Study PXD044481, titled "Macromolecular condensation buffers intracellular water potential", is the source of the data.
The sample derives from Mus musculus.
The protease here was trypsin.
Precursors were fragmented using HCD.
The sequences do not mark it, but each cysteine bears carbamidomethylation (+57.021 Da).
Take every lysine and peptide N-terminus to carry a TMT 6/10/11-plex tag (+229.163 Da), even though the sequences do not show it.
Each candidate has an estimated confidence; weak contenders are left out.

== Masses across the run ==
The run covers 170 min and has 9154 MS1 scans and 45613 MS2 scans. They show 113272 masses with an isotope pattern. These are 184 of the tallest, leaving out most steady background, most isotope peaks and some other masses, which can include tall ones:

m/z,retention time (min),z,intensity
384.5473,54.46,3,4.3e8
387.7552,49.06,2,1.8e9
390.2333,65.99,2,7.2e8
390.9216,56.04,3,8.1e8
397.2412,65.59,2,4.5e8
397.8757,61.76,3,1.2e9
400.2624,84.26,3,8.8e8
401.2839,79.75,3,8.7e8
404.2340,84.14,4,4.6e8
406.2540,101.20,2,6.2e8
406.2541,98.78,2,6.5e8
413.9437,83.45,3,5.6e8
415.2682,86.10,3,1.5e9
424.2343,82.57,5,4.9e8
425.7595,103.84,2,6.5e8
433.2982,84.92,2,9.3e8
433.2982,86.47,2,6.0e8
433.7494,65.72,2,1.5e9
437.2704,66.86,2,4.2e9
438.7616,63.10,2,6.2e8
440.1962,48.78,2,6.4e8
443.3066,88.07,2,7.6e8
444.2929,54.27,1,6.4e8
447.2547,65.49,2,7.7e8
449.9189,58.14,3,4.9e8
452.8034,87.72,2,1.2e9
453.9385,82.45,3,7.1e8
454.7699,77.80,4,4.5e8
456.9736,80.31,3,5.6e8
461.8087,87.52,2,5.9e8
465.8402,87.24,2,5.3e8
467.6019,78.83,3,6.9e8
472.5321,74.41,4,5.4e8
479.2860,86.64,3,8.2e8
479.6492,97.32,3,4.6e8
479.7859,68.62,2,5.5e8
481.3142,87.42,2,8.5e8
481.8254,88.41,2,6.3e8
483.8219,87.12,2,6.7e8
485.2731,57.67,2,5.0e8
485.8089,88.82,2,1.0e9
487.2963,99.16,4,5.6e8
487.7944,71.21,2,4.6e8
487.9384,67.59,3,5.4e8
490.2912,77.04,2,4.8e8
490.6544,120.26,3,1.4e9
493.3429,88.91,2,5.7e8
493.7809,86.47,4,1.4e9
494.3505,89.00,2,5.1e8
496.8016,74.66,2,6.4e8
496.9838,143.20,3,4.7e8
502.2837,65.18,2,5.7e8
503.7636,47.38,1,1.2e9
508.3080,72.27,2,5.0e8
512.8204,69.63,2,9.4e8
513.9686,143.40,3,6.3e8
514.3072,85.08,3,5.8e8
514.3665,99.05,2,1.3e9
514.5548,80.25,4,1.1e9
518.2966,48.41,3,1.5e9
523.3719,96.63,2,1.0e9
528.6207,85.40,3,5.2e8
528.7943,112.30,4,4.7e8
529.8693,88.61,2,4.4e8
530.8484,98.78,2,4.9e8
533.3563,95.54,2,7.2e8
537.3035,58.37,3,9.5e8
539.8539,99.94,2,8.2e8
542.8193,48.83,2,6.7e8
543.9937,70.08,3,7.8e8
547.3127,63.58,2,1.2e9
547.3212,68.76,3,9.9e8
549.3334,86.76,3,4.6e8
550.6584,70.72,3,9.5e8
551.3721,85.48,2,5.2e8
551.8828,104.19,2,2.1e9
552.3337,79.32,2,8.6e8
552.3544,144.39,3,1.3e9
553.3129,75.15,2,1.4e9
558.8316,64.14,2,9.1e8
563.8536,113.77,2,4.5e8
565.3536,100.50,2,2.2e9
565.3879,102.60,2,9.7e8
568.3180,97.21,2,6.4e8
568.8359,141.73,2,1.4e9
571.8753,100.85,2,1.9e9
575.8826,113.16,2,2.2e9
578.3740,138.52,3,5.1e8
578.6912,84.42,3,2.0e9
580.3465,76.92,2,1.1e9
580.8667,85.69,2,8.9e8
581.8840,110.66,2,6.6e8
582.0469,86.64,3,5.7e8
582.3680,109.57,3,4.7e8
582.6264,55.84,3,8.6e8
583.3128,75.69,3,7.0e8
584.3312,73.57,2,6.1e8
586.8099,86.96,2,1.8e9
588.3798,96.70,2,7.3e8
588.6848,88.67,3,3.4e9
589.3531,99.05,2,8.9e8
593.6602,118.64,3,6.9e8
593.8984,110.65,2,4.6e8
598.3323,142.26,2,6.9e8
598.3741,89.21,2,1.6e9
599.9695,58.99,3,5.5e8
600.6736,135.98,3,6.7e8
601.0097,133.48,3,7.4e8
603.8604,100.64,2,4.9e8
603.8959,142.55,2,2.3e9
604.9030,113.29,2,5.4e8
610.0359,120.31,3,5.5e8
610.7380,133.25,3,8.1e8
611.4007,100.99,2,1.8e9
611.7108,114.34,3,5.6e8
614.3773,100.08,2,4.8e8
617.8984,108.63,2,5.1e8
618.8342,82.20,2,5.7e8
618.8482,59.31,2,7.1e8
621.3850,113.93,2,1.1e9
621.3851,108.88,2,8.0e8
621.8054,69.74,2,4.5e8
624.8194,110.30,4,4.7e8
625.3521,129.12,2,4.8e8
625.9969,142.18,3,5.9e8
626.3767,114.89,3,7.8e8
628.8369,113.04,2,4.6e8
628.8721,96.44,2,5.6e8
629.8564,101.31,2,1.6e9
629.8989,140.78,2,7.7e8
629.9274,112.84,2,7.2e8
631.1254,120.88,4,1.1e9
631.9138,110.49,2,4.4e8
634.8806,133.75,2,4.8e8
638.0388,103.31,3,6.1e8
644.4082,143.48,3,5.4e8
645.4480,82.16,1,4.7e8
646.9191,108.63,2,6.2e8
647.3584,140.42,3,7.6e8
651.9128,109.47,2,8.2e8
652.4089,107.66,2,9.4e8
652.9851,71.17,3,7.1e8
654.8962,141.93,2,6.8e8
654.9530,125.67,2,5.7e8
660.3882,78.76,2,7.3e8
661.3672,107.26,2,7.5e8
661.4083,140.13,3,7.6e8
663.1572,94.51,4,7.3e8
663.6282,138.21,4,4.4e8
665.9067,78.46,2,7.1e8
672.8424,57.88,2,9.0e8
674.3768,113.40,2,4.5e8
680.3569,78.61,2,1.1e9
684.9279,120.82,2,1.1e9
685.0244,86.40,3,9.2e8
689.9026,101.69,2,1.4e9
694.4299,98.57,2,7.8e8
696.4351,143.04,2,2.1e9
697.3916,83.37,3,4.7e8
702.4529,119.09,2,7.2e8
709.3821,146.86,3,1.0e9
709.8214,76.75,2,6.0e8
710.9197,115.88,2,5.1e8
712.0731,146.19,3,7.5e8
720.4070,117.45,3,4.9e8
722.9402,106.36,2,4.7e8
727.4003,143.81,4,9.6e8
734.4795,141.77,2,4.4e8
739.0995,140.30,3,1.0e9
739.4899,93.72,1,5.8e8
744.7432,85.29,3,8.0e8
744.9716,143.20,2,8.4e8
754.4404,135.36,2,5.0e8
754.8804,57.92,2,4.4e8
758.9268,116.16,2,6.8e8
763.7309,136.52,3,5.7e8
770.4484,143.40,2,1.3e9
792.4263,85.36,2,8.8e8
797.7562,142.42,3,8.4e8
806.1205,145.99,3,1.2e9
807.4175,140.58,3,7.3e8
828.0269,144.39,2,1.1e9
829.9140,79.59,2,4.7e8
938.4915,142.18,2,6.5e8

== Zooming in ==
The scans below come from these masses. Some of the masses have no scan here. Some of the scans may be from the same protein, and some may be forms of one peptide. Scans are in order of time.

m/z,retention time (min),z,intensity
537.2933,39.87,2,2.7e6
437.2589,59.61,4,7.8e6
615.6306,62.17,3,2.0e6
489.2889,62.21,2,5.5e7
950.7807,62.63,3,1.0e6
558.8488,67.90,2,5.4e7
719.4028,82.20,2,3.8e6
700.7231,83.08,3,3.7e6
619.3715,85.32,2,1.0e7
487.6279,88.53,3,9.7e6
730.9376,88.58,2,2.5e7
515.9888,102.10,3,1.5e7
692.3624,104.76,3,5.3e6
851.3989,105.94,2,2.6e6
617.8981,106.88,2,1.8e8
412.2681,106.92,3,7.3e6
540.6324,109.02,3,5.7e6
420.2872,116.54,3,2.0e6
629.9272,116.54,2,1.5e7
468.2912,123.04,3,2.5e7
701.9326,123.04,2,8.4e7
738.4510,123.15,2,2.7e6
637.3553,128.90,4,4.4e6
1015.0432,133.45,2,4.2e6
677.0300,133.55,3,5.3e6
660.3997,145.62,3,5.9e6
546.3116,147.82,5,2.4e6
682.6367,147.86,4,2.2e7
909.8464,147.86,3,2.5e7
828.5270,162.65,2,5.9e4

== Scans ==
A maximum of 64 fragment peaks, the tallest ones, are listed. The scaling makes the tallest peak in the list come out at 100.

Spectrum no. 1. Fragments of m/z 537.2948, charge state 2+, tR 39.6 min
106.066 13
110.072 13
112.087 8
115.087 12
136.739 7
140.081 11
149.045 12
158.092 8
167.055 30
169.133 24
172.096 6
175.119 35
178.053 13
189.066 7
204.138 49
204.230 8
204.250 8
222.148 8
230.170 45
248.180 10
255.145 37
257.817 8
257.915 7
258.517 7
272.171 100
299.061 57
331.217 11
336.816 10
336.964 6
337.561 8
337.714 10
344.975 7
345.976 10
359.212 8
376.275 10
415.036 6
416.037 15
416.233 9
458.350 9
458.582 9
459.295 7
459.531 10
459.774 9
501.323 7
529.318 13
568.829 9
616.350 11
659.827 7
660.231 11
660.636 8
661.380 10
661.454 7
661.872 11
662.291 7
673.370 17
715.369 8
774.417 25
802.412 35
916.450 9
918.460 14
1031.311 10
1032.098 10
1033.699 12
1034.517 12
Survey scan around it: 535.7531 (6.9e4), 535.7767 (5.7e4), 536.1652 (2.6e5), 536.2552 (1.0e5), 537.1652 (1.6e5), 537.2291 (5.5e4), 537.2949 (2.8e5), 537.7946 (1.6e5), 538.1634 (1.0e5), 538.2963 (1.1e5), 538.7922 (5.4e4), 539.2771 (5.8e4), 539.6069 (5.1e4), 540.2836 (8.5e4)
Identified fragments:
* 175.119 = y(1)
* 272.171 = y(2)
* 715.369 = y(7)
* 359.212 = b(1)
* 416.233 = b(2)
* 529.318 = b(3)
* 616.350 = b(4)
* 673.370 = b(5)
* 802.412 = b(6)
* 158.092 = y(1)-NH3
* 255.145 = y(2)-NH3
* 331.217 = a(1)
* 501.323 = a(3)
* 774.417 = a(6)
* 112.087 = imm R-NH3
* 230.170 = tag ion
Putative peptide: EGLSGEPR
Confidence in the match: 90%
Also possible: none
Protein: MKI67 FHA domain-interacting nucleolar phosphoprotein (Nifk, Q91VE6)

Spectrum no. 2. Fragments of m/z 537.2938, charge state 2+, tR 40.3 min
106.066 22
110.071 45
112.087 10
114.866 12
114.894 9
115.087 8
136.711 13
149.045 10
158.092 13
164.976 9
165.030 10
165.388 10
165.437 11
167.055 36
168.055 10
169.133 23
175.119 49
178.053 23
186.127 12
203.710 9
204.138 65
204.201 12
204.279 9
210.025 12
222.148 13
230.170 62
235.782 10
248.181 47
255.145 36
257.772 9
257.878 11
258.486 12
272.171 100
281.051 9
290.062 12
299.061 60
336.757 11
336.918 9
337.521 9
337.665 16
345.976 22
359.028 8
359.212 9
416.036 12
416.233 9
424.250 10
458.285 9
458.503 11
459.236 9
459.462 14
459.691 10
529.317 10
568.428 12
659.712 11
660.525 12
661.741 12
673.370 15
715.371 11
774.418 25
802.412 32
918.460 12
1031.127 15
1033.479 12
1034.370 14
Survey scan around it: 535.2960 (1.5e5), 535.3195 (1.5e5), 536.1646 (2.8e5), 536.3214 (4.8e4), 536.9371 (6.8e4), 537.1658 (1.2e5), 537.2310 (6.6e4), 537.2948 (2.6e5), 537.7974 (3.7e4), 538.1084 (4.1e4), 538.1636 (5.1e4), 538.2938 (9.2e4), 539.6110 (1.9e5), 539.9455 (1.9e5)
Same precursor as scan 1. Shared peaks include that scan's b(1), b(2), b(3), b(5), b(6), y(1), y(2) and y(7).
Identified fragments:
* 175.119 = y(1)
* 272.171 = y(2)
* 715.371 = y(7)
* 359.212 = b(1)
* 416.233 = b(2)
* 529.317 = b(3)
* 673.370 = b(5)
* 802.412 = b(6)
* 158.092 = y(1)-NH3
* 255.145 = y(2)-NH3
* 774.418 = a(6)
* 112.087 = imm R-NH3
* 230.170 = tag ion
Putative peptide: EGLSGEPR
Confidence in the match: 99%
Also possible: none
Protein: MKI67 FHA domain-interacting nucleolar phosphoprotein (Nifk, Q91VE6)

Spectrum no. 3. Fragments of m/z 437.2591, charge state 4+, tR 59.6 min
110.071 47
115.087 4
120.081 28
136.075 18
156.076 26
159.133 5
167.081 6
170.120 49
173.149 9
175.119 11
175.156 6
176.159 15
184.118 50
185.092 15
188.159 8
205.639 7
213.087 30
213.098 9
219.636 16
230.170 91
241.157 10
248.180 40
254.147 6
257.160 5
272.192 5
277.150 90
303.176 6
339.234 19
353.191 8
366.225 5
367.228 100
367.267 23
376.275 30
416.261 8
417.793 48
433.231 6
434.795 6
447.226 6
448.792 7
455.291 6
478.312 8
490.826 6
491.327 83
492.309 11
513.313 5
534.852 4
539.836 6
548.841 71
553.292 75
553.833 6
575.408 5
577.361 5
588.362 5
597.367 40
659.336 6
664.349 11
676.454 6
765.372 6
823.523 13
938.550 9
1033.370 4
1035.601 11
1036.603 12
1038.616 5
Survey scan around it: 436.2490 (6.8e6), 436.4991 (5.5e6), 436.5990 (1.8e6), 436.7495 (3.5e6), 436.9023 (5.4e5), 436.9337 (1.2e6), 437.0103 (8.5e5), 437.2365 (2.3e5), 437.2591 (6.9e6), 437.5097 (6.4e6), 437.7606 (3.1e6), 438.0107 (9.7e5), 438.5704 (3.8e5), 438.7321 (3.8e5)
Identified fragments:
* 376.275 = y(1)
* 367.267 = y(2)²⁺
* 417.793 = y(3)²⁺
* 491.327 = y(4)²⁺
* 548.841 = y(5)²⁺
* 597.367 = y(6)²⁺
* 367.228 = b(1)
* 184.118 = b(1)²⁺
* 219.636 = b(2)²⁺
* 553.292 = b(3)
* 277.150 = b(3)²⁺
* 765.372 = b(5)
* 539.836 = y(5)-H2O²⁺
* 588.362 = y(6)-H2O²⁺
* 339.234 = a(1)
* 185.092 = int DP-CO
* 213.087 = int DP
* 110.071 = imm H
* 120.081 = imm F
* 230.170 = tag ion
Putative peptide: HADPDFTKK
Confidence in the match: 99%
Also possible: none
Protein: Inter-alpha-trypsin inhibitor heavy chain H2 (Itih2, Q61703)

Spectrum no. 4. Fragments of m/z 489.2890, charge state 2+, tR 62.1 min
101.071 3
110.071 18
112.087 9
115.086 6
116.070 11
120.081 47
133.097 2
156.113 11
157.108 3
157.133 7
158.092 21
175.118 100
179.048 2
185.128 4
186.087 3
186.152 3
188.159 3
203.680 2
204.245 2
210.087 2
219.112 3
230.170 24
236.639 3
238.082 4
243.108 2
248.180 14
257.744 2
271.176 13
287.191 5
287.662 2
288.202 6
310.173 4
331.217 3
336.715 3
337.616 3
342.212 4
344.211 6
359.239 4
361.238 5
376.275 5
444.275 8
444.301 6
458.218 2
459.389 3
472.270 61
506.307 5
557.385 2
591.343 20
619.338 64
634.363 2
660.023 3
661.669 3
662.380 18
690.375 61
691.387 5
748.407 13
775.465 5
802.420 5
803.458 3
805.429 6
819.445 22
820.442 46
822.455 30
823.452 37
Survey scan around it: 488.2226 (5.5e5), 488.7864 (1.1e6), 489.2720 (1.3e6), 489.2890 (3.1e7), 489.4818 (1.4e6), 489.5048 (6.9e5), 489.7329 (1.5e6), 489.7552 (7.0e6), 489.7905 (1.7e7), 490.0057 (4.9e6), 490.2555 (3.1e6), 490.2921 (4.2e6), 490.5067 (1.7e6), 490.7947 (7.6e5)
Identified fragments:
* 175.118 = y(1)
* 288.202 = y(2)
* 359.239 = y(3)
* 506.307 = y(4)
* 634.363 = y(5)
* 691.387 = y(6)
* 287.191 = b(1)
* 344.211 = b(2)
* 472.270 = b(3)
* 619.338 = b(4)
* 690.375 = b(5)
* 803.458 = b(6)
* 157.108 = y(1)-H2O
* 158.092 = y(1)-NH3
* 271.176 = y(2)-NH3
* 342.212 = y(3)-NH3
* 444.275 = a(3)
* 591.343 = a(4)
* 662.380 = a(5)
* 775.465 = a(6)
* 157.133 = int AI-CO
* 185.128 = int AI
* 186.087 = int GQ
* 219.112 = int FA
* 101.071 = imm Q
* 112.087 = imm R-NH3
* 120.081 = imm F
* 230.170 = tag ion
Putative peptide: GGQFAIR
Confidence in the match: 99%
Also possible: none
Protein: Mitochondrial import receptor subunit TOM7 homolog (Tomm7, Q9D173)

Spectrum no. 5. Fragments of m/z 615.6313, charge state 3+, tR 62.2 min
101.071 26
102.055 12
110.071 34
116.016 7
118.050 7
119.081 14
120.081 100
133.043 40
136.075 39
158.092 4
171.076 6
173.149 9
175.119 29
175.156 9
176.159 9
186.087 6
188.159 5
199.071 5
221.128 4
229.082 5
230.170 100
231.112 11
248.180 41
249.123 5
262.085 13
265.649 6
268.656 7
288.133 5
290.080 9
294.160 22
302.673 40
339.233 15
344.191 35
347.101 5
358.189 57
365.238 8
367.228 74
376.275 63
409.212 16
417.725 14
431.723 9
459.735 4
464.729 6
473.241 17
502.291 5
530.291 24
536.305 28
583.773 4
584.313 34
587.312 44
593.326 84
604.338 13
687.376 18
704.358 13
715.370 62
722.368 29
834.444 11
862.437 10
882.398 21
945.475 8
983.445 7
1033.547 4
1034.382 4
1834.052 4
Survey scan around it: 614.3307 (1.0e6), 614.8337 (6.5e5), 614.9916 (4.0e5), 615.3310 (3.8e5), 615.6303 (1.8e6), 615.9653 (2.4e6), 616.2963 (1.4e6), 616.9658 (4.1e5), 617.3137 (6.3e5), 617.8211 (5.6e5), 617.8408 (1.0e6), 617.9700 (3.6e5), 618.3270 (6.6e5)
Identified fragments:
* 376.275 = y(1)
* 536.305 = y(2)
* 268.656 = y(2)²⁺
* 593.326 = y(3)
* 722.368 = y(4)
* 882.398 = y(5)
* 983.445 = y(6)
* 367.228 = b(1)
* 530.291 = b(2)
* 265.649 = b(2)²⁺
* 587.312 = b(3)
* 294.160 = b(3)²⁺
* 715.370 = b(4)
* 358.189 = b(4)²⁺
* 862.437 = b(5)
* 431.723 = b(5)²⁺
* 704.358 = y(4)-H2O
* 945.475 = b(6)-H2O
* 473.241 = b(6)-H2O²⁺
* 339.233 = a(1)
* 502.291 = a(2)
* 687.376 = a(4)
* 834.444 = a(5)
* 158.092 = int GQ-CO
* 186.087 = int GQ
* 221.128 = int FT-CO
* 231.112 = int FT-H2O
* 249.123 = int FT
* 262.085 = int TC
* 290.080 = int CE
* 347.101 = int CEG
* 101.071 = imm Q
* 102.055 = imm E
* 110.071 = imm H
* 120.081 = imm F
* 133.043 = imm C(cam)
* 136.075 = imm Y
* 230.170 = tag ion
Putative peptide: HYGQFTCEGCK
Confidence in the match: 99%
Also possible: none
Protein: COUP transcription factor 2 (Nr2f2, P43135) (or a close relative)

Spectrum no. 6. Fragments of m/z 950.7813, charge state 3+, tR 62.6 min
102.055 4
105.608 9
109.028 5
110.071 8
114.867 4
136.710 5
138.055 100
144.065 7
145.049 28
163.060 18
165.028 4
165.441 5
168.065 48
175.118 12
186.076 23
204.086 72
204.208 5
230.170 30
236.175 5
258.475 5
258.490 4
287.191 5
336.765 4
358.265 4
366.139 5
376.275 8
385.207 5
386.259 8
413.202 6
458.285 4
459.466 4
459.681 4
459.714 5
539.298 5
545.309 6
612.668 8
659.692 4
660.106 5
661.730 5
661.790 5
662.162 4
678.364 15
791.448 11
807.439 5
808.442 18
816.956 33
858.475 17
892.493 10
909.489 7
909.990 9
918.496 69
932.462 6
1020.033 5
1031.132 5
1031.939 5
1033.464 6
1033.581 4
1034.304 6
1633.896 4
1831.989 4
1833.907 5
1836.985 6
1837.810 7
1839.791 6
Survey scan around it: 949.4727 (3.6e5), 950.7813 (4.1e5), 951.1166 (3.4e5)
Identified fragments:
* 376.275 = y(1)
* 287.191 = b(1)
* 386.259 = b(2)
* 678.364 = b(4)
* 791.448 = b(5)
* 892.493 = b(6)
* 358.265 = a(2)
* 138.055 = oxonium HexNAc fragment
* 144.065 = oxonium HexNAc fragment
* 168.065 = oxonium HexNAc-2H2O
* 186.076 = oxonium HexNAc-H2O
* 204.086 = oxonium HexNAc
* 366.139 = oxonium HexHexNAc
* 612.668 = Y1³⁺
* 816.956 = Y0²⁺
* 918.496 = Y1²⁺
* 1020.033 = Y2²⁺
* 102.055 = imm E
* 110.071 = imm H
* 230.170 = tag ion
Putative peptide: GVYELTHNN(+1216.42)K with an M+1 precursor
Confidence in the match: 90%
Also possible: none
Protein: Probable C-mannosyltransferase DPY19L4 (Dpy19l4, A2AJQ3)

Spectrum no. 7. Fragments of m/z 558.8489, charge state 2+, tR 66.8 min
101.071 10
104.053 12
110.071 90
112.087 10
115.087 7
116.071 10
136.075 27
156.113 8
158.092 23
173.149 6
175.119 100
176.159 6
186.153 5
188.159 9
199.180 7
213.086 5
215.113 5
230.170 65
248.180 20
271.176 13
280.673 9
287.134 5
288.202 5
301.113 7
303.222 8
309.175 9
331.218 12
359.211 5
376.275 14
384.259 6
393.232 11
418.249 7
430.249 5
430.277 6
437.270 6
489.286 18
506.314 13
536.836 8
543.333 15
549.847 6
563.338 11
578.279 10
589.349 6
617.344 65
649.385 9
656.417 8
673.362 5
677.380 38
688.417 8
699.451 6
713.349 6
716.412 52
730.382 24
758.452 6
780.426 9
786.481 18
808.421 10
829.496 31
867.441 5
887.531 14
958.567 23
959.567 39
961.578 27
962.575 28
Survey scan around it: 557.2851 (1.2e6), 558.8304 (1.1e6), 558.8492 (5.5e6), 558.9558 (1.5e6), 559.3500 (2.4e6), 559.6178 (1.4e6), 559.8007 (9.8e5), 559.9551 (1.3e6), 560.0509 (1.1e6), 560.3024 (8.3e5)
Identified fragments:
* 175.119 = y(1)
* 288.202 = y(2)
* 699.451 = y(6)
* 786.481 = y(7)
* 331.218 = b(1)
* 418.249 = b(2)
* 489.286 = b(3)
* 617.344 = b(4)
* 716.412 = b(5)
* 829.496 = b(6)
* 158.092 = y(1)-NH3
* 271.176 = y(2)-NH3
* 384.259 = y(3)-NH3
* 303.222 = a(1)
* 589.349 = a(4)
* 688.417 = a(5)
* 549.847 = precursor-H2O²⁺
* 287.134 = int SAQ
* 101.071 = imm Q
* 112.087 = imm R-NH3
* 230.170 = tag ion
Putative peptide: TSAQVLIR
Confidence in the match: 99%
Also possible: none
Protein: Aldose reductase-related protein 2 (Akr1b8, P45377)

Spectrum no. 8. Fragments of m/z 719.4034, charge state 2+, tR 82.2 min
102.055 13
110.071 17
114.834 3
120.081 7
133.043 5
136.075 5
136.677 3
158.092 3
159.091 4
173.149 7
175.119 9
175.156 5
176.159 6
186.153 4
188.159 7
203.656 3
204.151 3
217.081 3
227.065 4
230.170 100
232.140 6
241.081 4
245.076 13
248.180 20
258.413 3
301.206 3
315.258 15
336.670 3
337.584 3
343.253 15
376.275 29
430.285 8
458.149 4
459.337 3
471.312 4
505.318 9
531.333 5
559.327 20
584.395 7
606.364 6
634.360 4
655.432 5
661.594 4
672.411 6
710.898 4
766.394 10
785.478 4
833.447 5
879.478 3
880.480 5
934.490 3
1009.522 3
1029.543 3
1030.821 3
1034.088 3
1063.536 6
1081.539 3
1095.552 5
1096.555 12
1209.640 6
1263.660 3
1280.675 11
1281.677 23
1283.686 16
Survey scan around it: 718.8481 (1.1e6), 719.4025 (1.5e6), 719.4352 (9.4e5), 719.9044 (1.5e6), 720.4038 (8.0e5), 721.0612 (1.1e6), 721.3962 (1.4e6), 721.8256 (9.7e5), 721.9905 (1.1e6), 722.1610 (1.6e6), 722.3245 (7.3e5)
Identified fragments:
* 376.275 = y(1)
* 505.318 = y(2)
* 606.364 = y(3)
* 766.394 = y(4)
* 879.478 = y(5)
* 1095.552 = y(7)
* 343.253 = b(1)
* 430.285 = b(2)
* 559.327 = b(3)
* 672.411 = b(4)
* 315.258 = a(1)
* 531.333 = a(3)
* 102.055 = imm E
* 133.043 = imm C(cam)
* 230.170 = tag ion
Putative peptide: LSEICTEK
Confidence in the match: 99%
Also possible: none
Protein: E3 ubiquitin-protein ligase listerin (Ltn1, Q6A009)

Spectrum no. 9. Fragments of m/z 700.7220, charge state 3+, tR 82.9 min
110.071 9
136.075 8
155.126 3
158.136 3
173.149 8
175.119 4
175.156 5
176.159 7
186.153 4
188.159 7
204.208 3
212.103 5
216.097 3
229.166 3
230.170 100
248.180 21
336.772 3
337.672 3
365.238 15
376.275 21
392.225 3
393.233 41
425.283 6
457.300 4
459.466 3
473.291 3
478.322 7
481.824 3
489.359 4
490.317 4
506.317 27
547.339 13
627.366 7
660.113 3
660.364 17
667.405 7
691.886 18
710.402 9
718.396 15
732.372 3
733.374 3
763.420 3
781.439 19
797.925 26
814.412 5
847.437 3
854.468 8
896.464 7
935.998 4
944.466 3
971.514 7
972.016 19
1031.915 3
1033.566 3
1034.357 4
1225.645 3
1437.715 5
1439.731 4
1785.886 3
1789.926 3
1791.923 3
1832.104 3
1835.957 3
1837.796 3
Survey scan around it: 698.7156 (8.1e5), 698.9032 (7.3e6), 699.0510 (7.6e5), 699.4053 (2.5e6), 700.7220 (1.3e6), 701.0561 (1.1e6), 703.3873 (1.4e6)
Identified fragments:
* 376.275 = y(1)
* 490.317 = y(2)
* 547.339 = y(3)
* 710.402 = y(4)
* 781.439 = y(5)
* 896.464 = y(6)
* 627.366 = y(7)²⁺
* 691.886 = y(8)²⁺
* 797.925 = y(10)²⁺
* 854.468 = y(11)²⁺
* 393.233 = b(1)
* 506.317 = b(2)
* 718.396 = b(4)
* 847.437 = b(5)
* 660.364 = b(7)²⁺
* 473.291 = y(2)-NH3
* 365.238 = a(1)
* 478.322 = a(2)
* 814.412 = int PDEKD
* 136.075 = imm Y
* 230.170 = tag ion
Putative peptide: YLPDEKDAYGNK
Confidence in the match: 99%
Also possible: none
Protein: Proto-oncogene c-Rel (Rel, P15307)

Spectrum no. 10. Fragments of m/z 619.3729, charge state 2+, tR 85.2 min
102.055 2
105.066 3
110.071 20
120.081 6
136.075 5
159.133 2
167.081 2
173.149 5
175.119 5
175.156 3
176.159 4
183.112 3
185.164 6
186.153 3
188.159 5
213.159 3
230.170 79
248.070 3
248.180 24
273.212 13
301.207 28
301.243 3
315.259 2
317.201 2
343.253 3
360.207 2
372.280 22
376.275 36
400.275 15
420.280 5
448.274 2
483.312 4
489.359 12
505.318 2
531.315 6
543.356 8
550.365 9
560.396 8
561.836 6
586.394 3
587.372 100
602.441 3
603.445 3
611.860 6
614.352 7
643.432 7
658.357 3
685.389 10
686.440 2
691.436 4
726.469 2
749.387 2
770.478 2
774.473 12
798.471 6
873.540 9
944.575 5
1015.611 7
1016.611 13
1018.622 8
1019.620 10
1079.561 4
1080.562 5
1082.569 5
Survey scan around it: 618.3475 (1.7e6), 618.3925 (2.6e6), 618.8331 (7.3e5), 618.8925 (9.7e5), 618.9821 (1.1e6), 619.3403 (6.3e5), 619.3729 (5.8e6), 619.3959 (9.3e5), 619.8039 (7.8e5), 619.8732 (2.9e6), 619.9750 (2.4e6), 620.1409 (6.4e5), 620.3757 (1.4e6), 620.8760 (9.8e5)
Identified fragments:
* 376.275 = y(1)
* 489.359 = y(2)
* 560.396 = y(3)
* 301.207 = b(1)
* 400.275 = b(2)
* 531.315 = b(3)
* 749.387 = b(5)
* 643.432 = y(4)-CH4SO
* 774.473 = y(5)-CH4SO
* 873.540 = y(6)-CH4SO
* 614.352 = b(4)-CH4SO
* 685.389 = b(5)-CH4SO
* 798.471 = b(6)-CH4SO
* 273.212 = a(1)
* 372.280 = a(2)
* 587.372 = precursor-CH4SO²⁺
* 230.170 = tag ion
Putative peptide: AVMM(+15.99)AIK
Confidence in the match: 65%
Also possible: AVM(+15.99)MAIK, probability 35%
Positional isomers that this scan does not fully resolve.
Protein: Isoleucine--tRNA ligase, cytoplasmic (Iars1, Q8BU30)

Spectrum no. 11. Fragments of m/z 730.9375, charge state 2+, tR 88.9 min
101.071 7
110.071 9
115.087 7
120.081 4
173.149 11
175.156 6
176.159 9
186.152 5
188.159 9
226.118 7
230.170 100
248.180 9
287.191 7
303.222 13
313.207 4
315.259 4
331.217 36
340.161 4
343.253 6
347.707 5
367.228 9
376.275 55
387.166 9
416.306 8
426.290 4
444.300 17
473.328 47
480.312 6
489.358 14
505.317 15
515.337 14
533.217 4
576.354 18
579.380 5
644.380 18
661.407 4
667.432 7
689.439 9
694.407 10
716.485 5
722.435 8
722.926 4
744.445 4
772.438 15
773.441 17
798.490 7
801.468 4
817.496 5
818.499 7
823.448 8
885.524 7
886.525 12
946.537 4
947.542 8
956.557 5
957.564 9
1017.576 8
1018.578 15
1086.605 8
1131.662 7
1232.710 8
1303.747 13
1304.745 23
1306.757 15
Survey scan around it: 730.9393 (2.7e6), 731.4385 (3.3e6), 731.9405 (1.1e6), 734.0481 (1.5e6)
Identified fragments:
* 376.275 = y(1)
* 505.317 = y(2)
* 576.354 = y(3)
* 689.439 = y(4)
* 817.496 = y(5)
* 946.537 = y(6)
* 1017.576 = y(7)
* 331.217 = b(1)
* 444.300 = b(2)
* 515.337 = b(3)
* 644.380 = b(4)
* 772.438 = b(5)
* 885.524 = b(6)
* 956.557 = b(7)
* 426.290 = b(2)-H2O
* 303.222 = a(1)
* 416.306 = a(2)
* 744.445 = a(5)
* 101.071 = imm Q
* 230.170 = tag ion
Putative peptide: TIAEQLAEK
Confidence in the match: 99%
Also possible: none
Protein: Probable ATP-dependent RNA helicase DDX46 (Ddx46, Q569Z5)

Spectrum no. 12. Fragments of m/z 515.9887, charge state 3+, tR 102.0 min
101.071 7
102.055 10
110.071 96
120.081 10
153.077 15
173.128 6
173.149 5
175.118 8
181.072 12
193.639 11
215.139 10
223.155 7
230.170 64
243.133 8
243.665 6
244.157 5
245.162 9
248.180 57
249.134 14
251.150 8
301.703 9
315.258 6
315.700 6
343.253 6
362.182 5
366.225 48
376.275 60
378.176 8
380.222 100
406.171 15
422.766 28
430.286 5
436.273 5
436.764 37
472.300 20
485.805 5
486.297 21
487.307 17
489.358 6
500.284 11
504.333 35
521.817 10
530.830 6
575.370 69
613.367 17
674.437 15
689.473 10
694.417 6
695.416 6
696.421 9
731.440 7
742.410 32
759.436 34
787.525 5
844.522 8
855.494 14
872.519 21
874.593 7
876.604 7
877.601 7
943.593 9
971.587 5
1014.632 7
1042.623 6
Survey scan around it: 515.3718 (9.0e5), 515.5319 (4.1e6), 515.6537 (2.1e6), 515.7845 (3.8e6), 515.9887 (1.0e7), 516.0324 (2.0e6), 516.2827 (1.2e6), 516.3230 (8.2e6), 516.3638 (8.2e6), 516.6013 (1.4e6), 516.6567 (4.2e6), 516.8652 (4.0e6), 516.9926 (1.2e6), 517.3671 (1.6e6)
Identified fragments:
* 376.275 = y(1)
* 504.333 = y(2)
* 575.370 = y(3)
* 674.437 = y(4)
* 787.525 = y(5)
* 193.639 = b(1)²⁺
* 315.700 = b(3)²⁺
* 759.436 = b(4)
* 380.222 = b(4)²⁺
* 872.519 = b(5)
* 436.764 = b(5)²⁺
* 971.587 = b(6)
* 486.297 = b(6)²⁺
* 1042.623 = b(7)
* 521.817 = b(7)²⁺
* 487.307 = y(2)-NH3
* 244.157 = y(2)-NH3²⁺
* 500.284 = b(2)-NH3
* 613.367 = b(3)-NH3
* 742.410 = b(4)-NH3
* 855.494 = b(5)-NH3
* 731.440 = a(4)
* 844.522 = a(5)
* 943.593 = a(6)
* 1014.632 = a(7)
* 215.139 = int LE-CO
* 243.133 = int LE
* 101.071 = imm Q
* 102.055 = imm E
* 230.170 = tag ion
Putative peptide: RMLELVAQK
Confidence in the match: 99%
Also possible: none
Protein: UBX domain-containing protein 1 (Ubxn1, Q922Y1)

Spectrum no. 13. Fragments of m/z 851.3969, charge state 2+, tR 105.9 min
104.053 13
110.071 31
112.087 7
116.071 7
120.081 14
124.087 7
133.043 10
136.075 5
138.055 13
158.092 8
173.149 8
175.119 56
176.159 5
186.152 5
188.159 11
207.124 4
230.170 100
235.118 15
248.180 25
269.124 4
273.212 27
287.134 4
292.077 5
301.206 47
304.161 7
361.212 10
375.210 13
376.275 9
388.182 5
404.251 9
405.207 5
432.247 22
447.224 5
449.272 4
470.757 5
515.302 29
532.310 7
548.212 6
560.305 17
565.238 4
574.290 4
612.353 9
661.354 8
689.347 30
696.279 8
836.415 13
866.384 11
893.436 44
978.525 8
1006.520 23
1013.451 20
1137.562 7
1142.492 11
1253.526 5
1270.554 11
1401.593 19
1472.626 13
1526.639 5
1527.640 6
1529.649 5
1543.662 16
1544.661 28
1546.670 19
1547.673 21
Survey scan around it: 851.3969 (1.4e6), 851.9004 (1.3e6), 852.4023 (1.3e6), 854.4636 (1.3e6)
Identified fragments:
* 175.119 = y(1)
* 304.161 = y(2)
* 405.207 = y(3)
* 565.238 = y(4)
* 696.279 = y(5)
* 866.384 = y(7)
* 1013.451 = y(8)
* 1142.492 = y(9)
* 1270.554 = y(10)
* 1401.593 = y(11)
* 301.206 = b(1)
* 432.247 = b(2)
* 560.305 = b(3)
* 689.347 = b(4)
* 836.415 = b(5)
* 893.436 = b(6)
* 1006.520 = b(7)
* 1137.562 = b(8)
* 158.092 = y(1)-NH3
* 287.134 = y(2)-NH3
* 388.182 = y(3)-NH3
* 548.212 = y(4)-NH3
* 1253.526 = y(10)-NH3
* 273.212 = a(1)
* 404.251 = a(2)
* 532.310 = a(3)
* 661.354 = a(4)
* 978.525 = a(7)
* 292.077 = int MC
* 447.224 = int EFGI
* 104.053 = imm M
* 112.087 = imm R-NH3
* 120.081 = imm F
* 133.043 = imm C(cam)
* 230.170 = tag ion
Putative peptide: AMQEFGIMCTER
Confidence in the match: 99%
Also possible: none
Protein: E3 ubiquitin-protein ligase listerin (Ltn1, Q6A009)

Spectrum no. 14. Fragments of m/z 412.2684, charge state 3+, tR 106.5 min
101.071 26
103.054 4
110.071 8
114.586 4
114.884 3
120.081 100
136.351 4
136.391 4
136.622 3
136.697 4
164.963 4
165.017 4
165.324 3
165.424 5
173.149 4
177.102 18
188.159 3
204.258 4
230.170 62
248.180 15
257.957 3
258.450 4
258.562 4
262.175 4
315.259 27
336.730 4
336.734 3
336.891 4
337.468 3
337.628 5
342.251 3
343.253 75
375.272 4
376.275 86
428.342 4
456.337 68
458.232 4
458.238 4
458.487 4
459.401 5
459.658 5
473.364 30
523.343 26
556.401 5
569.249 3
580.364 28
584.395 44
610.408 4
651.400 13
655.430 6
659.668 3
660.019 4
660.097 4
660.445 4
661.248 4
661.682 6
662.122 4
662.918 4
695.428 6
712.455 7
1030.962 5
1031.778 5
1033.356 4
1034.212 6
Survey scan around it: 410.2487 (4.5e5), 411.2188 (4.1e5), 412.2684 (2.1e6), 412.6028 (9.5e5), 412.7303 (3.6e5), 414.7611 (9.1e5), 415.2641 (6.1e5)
Identified fragments:
* 376.275 = y(1)
* 523.343 = y(2)
* 262.175 = y(2)²⁺
* 580.364 = y(3)
* 651.400 = y(4)
* 343.253 = b(1)
* 456.337 = b(2)
* 584.395 = b(3)
* 655.430 = b(4)
* 712.455 = b(5)
* 695.428 = b(5)-NH3
* 315.259 = a(1)
* 428.342 = a(2)
* 556.401 = a(3)
* 101.071 = imm Q
* 120.081 = imm F
* 230.170 = tag ion
Putative peptide: ILQAGFK
Confidence in the match: 99%
Also possible: none
Protein: Microtubule-associated protein RP/EB family member 1 (Mapre1, Q61166)

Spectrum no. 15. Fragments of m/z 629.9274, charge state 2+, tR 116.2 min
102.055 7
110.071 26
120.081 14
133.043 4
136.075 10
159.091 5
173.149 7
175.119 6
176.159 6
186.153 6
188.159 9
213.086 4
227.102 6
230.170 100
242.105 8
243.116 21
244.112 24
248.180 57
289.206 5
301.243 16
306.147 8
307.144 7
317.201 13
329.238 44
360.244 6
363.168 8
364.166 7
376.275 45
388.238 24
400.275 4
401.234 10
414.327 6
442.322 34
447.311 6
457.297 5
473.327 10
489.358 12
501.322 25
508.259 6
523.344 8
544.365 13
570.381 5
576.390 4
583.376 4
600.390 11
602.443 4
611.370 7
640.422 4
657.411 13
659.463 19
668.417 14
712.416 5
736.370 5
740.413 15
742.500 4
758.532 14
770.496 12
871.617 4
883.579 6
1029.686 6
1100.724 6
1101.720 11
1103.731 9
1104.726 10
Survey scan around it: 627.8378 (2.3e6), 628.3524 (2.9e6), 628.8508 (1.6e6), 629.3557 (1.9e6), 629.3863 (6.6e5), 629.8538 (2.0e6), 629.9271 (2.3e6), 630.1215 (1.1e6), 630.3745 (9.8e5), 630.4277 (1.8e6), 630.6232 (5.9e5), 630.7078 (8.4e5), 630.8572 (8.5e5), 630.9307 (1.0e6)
Identified fragments:
* 376.275 = y(1)
* 489.358 = y(2)
* 602.443 = y(3)
* 659.463 = y(4)
* 758.532 = y(5)
* 871.617 = y(6)
* 317.201 = b(1)
* 388.238 = b(2)
* 501.322 = b(3)
* 600.390 = b(4)
* 657.411 = b(5)
* 770.496 = b(6)
* 883.579 = b(7)
* 289.206 = a(1)
* 360.244 = a(2)
* 473.327 = a(3)
* 742.500 = a(6)
* 230.170 = tag ion
Putative peptide: SAIVGLIK
Confidence in the match: 99%
Also possible: none
Protein: Ubiquitin-conjugating enzyme E2 variant 3 (Uevld, Q3U1V6)

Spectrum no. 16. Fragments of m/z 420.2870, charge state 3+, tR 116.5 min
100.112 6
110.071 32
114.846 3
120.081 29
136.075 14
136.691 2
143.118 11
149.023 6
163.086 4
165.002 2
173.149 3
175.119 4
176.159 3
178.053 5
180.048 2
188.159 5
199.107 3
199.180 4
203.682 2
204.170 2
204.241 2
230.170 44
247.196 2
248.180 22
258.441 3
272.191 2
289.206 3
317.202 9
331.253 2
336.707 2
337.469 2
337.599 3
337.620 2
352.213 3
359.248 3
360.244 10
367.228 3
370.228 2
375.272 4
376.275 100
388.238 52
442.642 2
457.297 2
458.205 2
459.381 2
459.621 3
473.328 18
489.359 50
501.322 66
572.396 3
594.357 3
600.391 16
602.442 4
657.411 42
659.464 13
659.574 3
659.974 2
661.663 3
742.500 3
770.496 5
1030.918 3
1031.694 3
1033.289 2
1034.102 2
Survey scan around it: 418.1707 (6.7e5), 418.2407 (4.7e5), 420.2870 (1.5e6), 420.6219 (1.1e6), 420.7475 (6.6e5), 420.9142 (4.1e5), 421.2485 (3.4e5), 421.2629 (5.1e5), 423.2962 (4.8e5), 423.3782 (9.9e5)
Same neutral mass as scan 15, in a different charge state and at about the same time. Shared peaks include that scan's b(3), b(4), b(5), b(6), y(1), y(2), y(3) and y(4).
Identified fragments:
* 376.275 = y(1)
* 489.359 = y(2)
* 602.442 = y(3)
* 659.464 = y(4)
* 317.202 = b(1)
* 388.238 = b(2)
* 501.322 = b(3)
* 600.391 = b(4)
* 657.411 = b(5)
* 770.496 = b(6)
* 359.248 = y(1)-NH3
* 370.228 = b(2)-H2O
* 289.206 = a(1)
* 360.244 = a(2)
* 473.328 = a(3)
* 572.396 = a(4)
* 742.500 = a(6)
* 230.170 = tag ion
Putative peptide: SAIVGLIK
Confidence in the match: 99%
Also possible: none
Protein: Ubiquitin-conjugating enzyme E2 variant 3 (Uevld, Q3U1V6)

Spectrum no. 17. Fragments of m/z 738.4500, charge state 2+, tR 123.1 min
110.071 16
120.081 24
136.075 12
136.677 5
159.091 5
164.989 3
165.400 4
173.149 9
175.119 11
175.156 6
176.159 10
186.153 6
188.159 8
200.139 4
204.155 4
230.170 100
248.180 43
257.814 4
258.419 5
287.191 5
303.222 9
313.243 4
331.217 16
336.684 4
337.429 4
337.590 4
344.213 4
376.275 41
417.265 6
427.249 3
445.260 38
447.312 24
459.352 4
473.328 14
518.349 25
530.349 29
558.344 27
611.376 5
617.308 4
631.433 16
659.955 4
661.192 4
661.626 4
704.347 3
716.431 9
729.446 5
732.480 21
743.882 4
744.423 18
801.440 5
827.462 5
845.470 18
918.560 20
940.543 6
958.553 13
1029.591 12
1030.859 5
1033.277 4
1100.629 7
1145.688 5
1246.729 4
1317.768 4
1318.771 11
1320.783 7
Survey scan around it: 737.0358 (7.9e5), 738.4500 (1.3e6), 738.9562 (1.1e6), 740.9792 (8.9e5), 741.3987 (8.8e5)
Identified fragments:
* 376.275 = y(1)
* 447.312 = y(2)
* 518.349 = y(3)
* 631.433 = y(4)
* 732.480 = y(5)
* 918.560 = y(6)
* 1145.688 = y(8)
* 331.217 = b(1)
* 445.260 = b(2)
* 558.344 = b(3)
* 744.423 = b(4)
* 845.470 = b(5)
* 958.553 = b(6)
* 1029.591 = b(7)
* 1100.629 = b(8)
* 427.249 = b(2)-H2O
* 827.462 = b(5)-H2O
* 940.543 = b(6)-H2O
* 303.222 = a(1)
* 417.265 = a(2)
* 530.349 = a(3)
* 716.431 = a(4)
* 729.446 = precursor-H2O²⁺
* 159.091 = imm W
* 230.170 = tag ion
Putative peptide: TNIWTLAAK
Confidence in the match: 99%
Also possible: none
Protein: FH2 domain-containing protein 1 (Fhdc1, Q3ULZ2)

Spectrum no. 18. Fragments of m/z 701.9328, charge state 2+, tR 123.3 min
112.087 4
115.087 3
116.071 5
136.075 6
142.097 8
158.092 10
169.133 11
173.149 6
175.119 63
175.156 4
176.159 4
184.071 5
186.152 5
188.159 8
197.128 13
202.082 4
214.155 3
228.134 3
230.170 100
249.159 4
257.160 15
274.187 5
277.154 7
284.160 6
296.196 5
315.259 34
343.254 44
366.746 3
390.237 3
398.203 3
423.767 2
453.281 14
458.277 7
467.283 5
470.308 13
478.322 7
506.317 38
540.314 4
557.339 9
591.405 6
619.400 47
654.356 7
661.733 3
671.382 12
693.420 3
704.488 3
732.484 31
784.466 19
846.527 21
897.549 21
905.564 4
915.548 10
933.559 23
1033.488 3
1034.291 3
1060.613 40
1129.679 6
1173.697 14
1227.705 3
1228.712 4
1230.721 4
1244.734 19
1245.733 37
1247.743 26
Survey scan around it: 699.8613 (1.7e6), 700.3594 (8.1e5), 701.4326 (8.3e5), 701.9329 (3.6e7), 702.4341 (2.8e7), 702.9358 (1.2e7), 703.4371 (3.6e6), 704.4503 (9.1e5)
Identified fragments:
* 175.119 = y(1)
* 274.187 = y(2)
* 470.308 = y(4)
* 557.339 = y(5)
* 671.382 = y(6)
* 784.466 = y(7)
* 897.549 = y(8)
* 1060.613 = y(9)
* 343.254 = b(1)
* 506.317 = b(2)
* 619.400 = b(3)
* 732.484 = b(4)
* 846.527 = b(5)
* 933.559 = b(6)
* 1129.679 = b(8)
* 158.092 = y(1)-NH3
* 257.160 = y(2)-NH3
* 453.281 = y(4)-NH3
* 540.314 = y(5)-NH3
* 654.356 = y(6)-NH3
* 915.548 = b(6)-H2O
* 315.259 = a(1)
* 478.322 = a(2)
* 591.405 = a(3)
* 704.488 = a(4)
* 905.564 = a(6)
* 693.420 = precursor-NH3²⁺
* 169.133 = int PV-CO
* 184.071 = int NS-H2O
* 197.128 = int PV
* 202.082 = int NS
* 228.134 = int IN
* 249.159 = int YL-CO
* 277.154 = int YL
* 284.160 = int SPV
* 296.196 = int PVV
* 390.237 = int YLI
* 398.203 = int NSPV
* 112.087 = imm R-NH3
* 136.075 = imm Y
* 230.170 = tag ion
Putative peptide: LYLINSPVVR
Confidence in the match: 99%
Also possible: none
Protein: Isoleucine--tRNA ligase, cytoplasmic (Iars1, Q8BU30)

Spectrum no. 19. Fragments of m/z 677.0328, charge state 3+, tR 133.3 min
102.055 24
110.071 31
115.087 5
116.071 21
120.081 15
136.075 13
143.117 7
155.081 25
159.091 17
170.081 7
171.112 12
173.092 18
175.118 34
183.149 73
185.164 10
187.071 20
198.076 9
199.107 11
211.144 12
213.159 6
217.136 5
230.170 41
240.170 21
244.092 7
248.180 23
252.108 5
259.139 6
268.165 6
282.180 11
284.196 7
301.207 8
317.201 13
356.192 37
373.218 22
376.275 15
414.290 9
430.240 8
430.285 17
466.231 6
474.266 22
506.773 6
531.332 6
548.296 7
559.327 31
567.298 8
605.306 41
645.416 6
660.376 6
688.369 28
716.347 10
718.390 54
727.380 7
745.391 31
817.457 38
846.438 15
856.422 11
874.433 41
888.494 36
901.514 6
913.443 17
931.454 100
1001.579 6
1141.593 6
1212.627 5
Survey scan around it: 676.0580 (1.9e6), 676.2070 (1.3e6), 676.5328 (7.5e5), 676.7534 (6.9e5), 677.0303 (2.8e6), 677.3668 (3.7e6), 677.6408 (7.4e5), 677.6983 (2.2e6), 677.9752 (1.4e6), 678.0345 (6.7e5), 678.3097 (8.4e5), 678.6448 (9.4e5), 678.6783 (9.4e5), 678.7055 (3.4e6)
Identified fragments:
* 175.118 = y(1)
* 373.218 = y(3)
* 474.266 = y(4)
* 605.306 = y(5)
* 718.390 = y(6)
* 817.457 = y(7)
* 888.494 = y(8)
* 1001.579 = y(9)
* 317.201 = b(1)
* 430.285 = b(2)
* 559.327 = b(3)
* 688.369 = b(4)
* 745.391 = b(5)
* 874.433 = b(6)
* 931.454 = b(7)
* 1141.593 = b(9)
* 1212.627 = b(10)
* 259.139 = y(2)-NH3
* 356.192 = y(3)-NH3
* 727.380 = b(5)-H2O
* 856.422 = b(6)-H2O
* 913.443 = b(7)-H2O
* 531.332 = a(3)
* 660.376 = a(4)
* 846.438 = a(6)
* 143.117 = int AV-CO
* 155.081 = int GP
* 171.112 = int AV
* 183.149 = int PI-CO
* 185.164 = int VI-CO
* 187.071 = int EG
* 199.107 = int TP
* 211.144 = int PI
* 213.159 = int VI
* 244.092 = int GEG
* 268.165 = int GPI
* 282.180 = int PIA
* 284.196 = int IAV
* 102.055 = imm E
* 230.170 = tag ion
Putative peptide: SLEEGEGPIAVIMTPTR
Confidence in the match: 99%
Also possible: none
Protein: Probable ATP-dependent RNA helicase DDX46 (Ddx46, Q569Z5)

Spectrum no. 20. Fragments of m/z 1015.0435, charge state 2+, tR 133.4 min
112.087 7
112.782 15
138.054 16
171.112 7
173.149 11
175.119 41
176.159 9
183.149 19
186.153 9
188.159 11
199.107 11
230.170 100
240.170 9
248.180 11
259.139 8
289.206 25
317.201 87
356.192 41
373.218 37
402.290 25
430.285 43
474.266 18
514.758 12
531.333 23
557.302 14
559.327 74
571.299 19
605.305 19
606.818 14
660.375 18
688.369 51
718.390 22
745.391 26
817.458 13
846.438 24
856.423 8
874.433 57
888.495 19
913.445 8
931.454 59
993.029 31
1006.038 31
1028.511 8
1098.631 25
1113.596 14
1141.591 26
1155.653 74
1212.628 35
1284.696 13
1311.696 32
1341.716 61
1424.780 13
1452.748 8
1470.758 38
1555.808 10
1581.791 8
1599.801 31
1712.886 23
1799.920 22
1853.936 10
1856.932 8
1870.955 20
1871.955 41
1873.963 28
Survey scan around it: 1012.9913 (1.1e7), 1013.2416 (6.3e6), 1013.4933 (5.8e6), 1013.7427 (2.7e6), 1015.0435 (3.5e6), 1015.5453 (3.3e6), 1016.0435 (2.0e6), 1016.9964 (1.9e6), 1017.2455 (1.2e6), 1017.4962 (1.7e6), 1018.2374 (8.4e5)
Same neutral mass as scan 19, in a different charge state and at about the same time. Shared peaks include that scan's b(10), y(1), y(3), y(4), y(5), y(6), y(7) and y(8).
Identified fragments:
* 175.119 = y(1)
* 373.218 = y(3)
* 474.266 = y(4)
* 605.305 = y(5)
* 718.390 = y(6)
* 817.458 = y(7)
* 888.495 = y(8)
* 1098.631 = y(10)
* 1155.653 = y(11)
* 1284.696 = y(12)
* 1341.716 = y(13)
* 1470.758 = y(14)
* 1599.801 = y(15)
* 1712.886 = y(16)
* 317.201 = b(1)
* 430.285 = b(2)
* 559.327 = b(3)
* 688.369 = b(4)
* 745.391 = b(5)
* 874.433 = b(6)
* 931.454 = b(7)
* 1028.511 = b(8)
* 1141.591 = b(9)
* 1212.628 = b(10)
* 1311.696 = b(11)
* 1424.780 = b(12)
* 1555.808 = b(13)
* 259.139 = y(2)-NH3
* 356.192 = y(3)-NH3
* 1452.748 = y(14)-H2O
* 1581.791 = y(15)-H2O
* 856.423 = b(6)-H2O
* 913.445 = b(7)-H2O
* 289.206 = a(1)
* 402.290 = a(2)
* 531.333 = a(3)
* 660.375 = a(4)
* 846.438 = a(6)
* 1113.596 = a(9)
* 1006.038 = precursor-H2O²⁺
* 171.112 = int AV
* 199.107 = int TP
* 112.087 = imm R-NH3
* 230.170 = tag ion
Putative peptide: SLEEGEGPIAVIMTPTR
Confidence in the match: 99%
Also possible: none
Protein: Probable ATP-dependent RNA helicase DDX46 (Ddx46, Q569Z5)

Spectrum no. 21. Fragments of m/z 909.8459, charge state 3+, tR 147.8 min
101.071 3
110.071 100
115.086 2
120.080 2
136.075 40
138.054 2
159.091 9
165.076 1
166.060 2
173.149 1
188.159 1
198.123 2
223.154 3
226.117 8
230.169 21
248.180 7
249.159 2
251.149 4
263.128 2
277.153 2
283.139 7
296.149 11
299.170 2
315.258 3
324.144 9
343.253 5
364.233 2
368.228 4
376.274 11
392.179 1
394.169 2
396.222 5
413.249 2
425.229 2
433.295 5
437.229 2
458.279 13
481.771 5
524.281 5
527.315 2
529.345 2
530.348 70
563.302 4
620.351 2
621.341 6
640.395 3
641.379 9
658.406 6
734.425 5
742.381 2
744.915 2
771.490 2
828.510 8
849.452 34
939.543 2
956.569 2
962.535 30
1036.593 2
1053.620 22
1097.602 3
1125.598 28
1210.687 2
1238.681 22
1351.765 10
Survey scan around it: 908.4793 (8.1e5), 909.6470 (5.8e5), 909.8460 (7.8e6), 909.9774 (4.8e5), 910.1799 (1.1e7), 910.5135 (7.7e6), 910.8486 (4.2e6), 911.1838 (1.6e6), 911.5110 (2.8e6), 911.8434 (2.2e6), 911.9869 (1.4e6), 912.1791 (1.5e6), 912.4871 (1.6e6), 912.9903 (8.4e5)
Identified fragments:
* 376.274 = y(1)
* 433.295 = y(2)
* 530.348 = y(3)
* 658.406 = y(4)
* 771.490 = y(5)
* 828.510 = y(6)
* 956.569 = y(7)
* 1053.620 = y(8)
* 527.315 = y(8)²⁺
* 620.351 = y(9)²⁺
* 343.253 = b(1)
* 458.279 = b(2)
* 621.341 = b(3)
* 734.425 = b(4)
* 849.452 = b(5)
* 962.535 = b(6)
* 1125.598 = b(7)
* 1238.681 = b(8)
* 1351.765 = b(9)
* 744.915 = b(10)²⁺
* 640.395 = y(4)-H2O
* 641.379 = y(4)-NH3
* 939.543 = y(7)-NH3
* 1036.593 = y(8)-NH3
* 315.258 = a(1)
* 1097.602 = a(7)
* 1210.687 = a(8)
* 198.123 = int PQ-CO
* 223.154 = int IH-CO
* 226.117 = int PQ
* 249.159 = int YL-CO
* 251.149 = int IH
* 277.153 = int YL
* 283.139 = int PQG
* 296.149 = int HW-CO
* 299.170 = int QGL
* 324.144 = int HW
* 364.233 = int LIH
* 392.179 = int DYL
* 396.222 = int PQGL
* 437.229 = int IHW
* 524.281 = int PQGLQ
* 101.071 = imm Q
* 110.071 = imm H
* 136.075 = imm Y
* 159.091 = imm W
* 230.169 = tag ion
Putative peptide: LDYLDLYLIHWPQGLQPGK
Confidence in the match: 99%
Also possible: none
Protein: Aldose reductase-related protein 2 (Akr1b8, P45377)

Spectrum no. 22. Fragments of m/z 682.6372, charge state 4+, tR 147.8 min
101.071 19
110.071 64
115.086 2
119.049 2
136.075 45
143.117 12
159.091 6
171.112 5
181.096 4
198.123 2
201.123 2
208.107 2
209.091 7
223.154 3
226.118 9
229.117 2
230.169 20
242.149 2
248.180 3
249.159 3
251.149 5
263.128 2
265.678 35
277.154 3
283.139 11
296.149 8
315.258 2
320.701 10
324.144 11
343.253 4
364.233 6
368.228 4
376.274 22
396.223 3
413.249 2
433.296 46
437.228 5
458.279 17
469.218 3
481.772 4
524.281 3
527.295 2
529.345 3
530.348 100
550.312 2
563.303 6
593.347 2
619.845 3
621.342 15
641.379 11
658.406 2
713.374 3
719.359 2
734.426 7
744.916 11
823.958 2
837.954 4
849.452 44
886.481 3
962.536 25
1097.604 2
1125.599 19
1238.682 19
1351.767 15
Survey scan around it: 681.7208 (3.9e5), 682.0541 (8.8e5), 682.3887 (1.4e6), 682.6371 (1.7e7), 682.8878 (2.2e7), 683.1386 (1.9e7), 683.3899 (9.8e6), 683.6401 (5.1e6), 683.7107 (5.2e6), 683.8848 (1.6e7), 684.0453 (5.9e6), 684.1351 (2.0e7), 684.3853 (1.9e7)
The same neutral mass as scan 21, at another charge and at about the same time. Shared peaks include that scan's b(7), b(8), b(9), b(10)²⁺, y(1), y(2), y(3) and y(4).
Identified fragments:
* 376.274 = y(1)
* 433.296 = y(2)
* 530.348 = y(3)
* 265.678 = y(3)²⁺
* 658.406 = y(4)
* 343.253 = b(1)
* 458.279 = b(2)
* 621.342 = b(3)
* 734.426 = b(4)
* 849.452 = b(5)
* 962.536 = b(6)
* 1125.599 = b(7)
* 1238.682 = b(8)
* 1351.767 = b(9)
* 744.916 = b(10)²⁺
* 837.954 = b(11)²⁺
* 886.481 = b(12)²⁺
* 641.379 = y(4)-NH3
* 315.258 = a(1)
* 593.347 = a(3)
* 1097.604 = a(7)
* 143.117 = int GL-CO
* 171.112 = int GL
* 198.123 = int PQ-CO
* 201.123 = int LD-CO
* 223.154 = int IH-CO
* 226.118 = int PQ
* 229.117 = int LD
* 242.149 = int LQ
* 249.159 = int YL-CO
* 251.149 = int IH
* 277.154 = int YL
* 283.139 = int PQG
* 296.149 = int HW-CO
* 324.144 = int HW
* 364.233 = int LIH
* 396.223 = int PQGL
* 437.228 = int IHW
* 469.218 = int WPQG
* 524.281 = int PQGLQ
* 527.295 = int YLIH
* 550.312 = int LIHW
* 101.071 = imm Q
* 110.071 = imm H
* 136.075 = imm Y
* 159.091 = imm W
* 230.169 = tag ion
Putative peptide: LDYLDLYLIHWPQGLQPGK
Confidence in the match: 99%
Also possible: none
Protein: Aldose reductase-related protein 2 (Akr1b8, P45377)

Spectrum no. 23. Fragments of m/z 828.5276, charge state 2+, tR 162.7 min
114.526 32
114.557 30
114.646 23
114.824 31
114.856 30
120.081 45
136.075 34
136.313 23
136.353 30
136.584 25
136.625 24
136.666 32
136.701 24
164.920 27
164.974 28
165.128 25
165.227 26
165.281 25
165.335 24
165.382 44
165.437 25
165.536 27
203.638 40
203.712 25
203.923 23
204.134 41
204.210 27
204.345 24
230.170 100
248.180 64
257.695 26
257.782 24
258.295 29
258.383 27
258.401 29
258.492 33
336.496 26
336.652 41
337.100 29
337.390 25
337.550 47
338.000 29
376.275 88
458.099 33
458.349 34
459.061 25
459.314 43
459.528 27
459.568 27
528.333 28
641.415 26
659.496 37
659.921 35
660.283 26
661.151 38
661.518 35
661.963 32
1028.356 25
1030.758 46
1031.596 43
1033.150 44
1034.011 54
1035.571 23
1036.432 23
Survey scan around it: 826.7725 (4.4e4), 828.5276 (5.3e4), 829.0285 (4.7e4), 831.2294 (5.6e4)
Identified fragments: no ion series assigned
Putative peptide: not identified

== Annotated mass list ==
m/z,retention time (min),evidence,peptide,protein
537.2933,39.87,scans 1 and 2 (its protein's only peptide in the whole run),EGLSGEPR,Nifk (rests on one peptide)
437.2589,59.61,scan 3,HADPDFTKK,Itih2
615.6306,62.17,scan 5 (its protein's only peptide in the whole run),HYGQFTCEGCK,Nr2f2 (or a close relative) (rests on one peptide)
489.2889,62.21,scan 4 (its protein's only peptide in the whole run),GGQFAIR,Tomm7 (rests on one peptide)
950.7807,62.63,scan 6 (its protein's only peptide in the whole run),GVYELTHNN(+1216.42)K with an M+1 precursor,Dpy19l4 (rests on one peptide)
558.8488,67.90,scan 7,TSAQVLIR,Akr1b8
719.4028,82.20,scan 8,LSEICTEK,Ltn1
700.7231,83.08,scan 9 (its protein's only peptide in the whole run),YLPDEKDAYGNK,Rel (rests on one peptide)
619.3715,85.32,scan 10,AVMM(+15.99)AIK (site uncertain),Iars1
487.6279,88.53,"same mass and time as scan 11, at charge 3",TIAEQLAEK,Ddx46
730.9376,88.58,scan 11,TIAEQLAEK,Ddx46
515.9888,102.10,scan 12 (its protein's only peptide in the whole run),RMLELVAQK,Ubxn1 (rests on one peptide)
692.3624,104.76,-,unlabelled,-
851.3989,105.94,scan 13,AMQEFGIMCTER,Ltn1
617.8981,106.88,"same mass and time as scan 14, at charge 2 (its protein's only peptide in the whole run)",ILQAGFK,Mapre1 (rests on one peptide)
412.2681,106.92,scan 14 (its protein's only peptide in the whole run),ILQAGFK,Mapre1 (rests on one peptide)
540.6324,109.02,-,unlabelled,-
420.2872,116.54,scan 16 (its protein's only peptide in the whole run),SAIVGLIK,Uevld (rests on one peptide)
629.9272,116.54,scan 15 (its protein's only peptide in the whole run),SAIVGLIK,Uevld (rests on one peptide)
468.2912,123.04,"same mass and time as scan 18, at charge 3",LYLINSPVVR,Iars1
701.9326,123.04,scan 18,LYLINSPVVR,Iars1
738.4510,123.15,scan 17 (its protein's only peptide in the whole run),TNIWTLAAK,Fhdc1 (rests on one peptide)
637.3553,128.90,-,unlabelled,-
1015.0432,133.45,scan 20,SLEEGEGPIAVIMTPTR,Ddx46
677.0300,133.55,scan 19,SLEEGEGPIAVIMTPTR,Ddx46
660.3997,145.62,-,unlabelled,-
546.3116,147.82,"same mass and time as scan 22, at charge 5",LDYLDLYLIHWPQGLQPGK,Akr1b8
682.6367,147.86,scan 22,LDYLDLYLIHWPQGLQPGK,Akr1b8
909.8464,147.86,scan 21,LDYLDLYLIHWPQGLQPGK,Akr1b8
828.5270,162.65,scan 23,unlabelled,-

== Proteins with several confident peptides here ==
- Scans 7, 21 and 22: 2 peptides of Aldose reductase-related protein 2 (Akr1b8, P45377). These scans cover residues 102-120 and 244-251 of its 316 residues.
- Scans 8 and 13: 2 peptides of E3 ubiquitin-protein ligase listerin (Ltn1, Q6A009). These scans cover residues 83-94 and 494-501 of its 1767 residues.
- Scans 10 and 18: 2 peptides of Isoleucine--tRNA ligase, cytoplasmic (Iars1, Q8BU30). These scans cover residues 625-634 and 911-917 of its 1262 residues.
- Scans 11, 19 and 20: 2 peptides of Probable ATP-dependent RNA helicase DDX46 (Ddx46, Q569Z5). These scans cover residues 439-455 and 896-904 of its 1032 residues.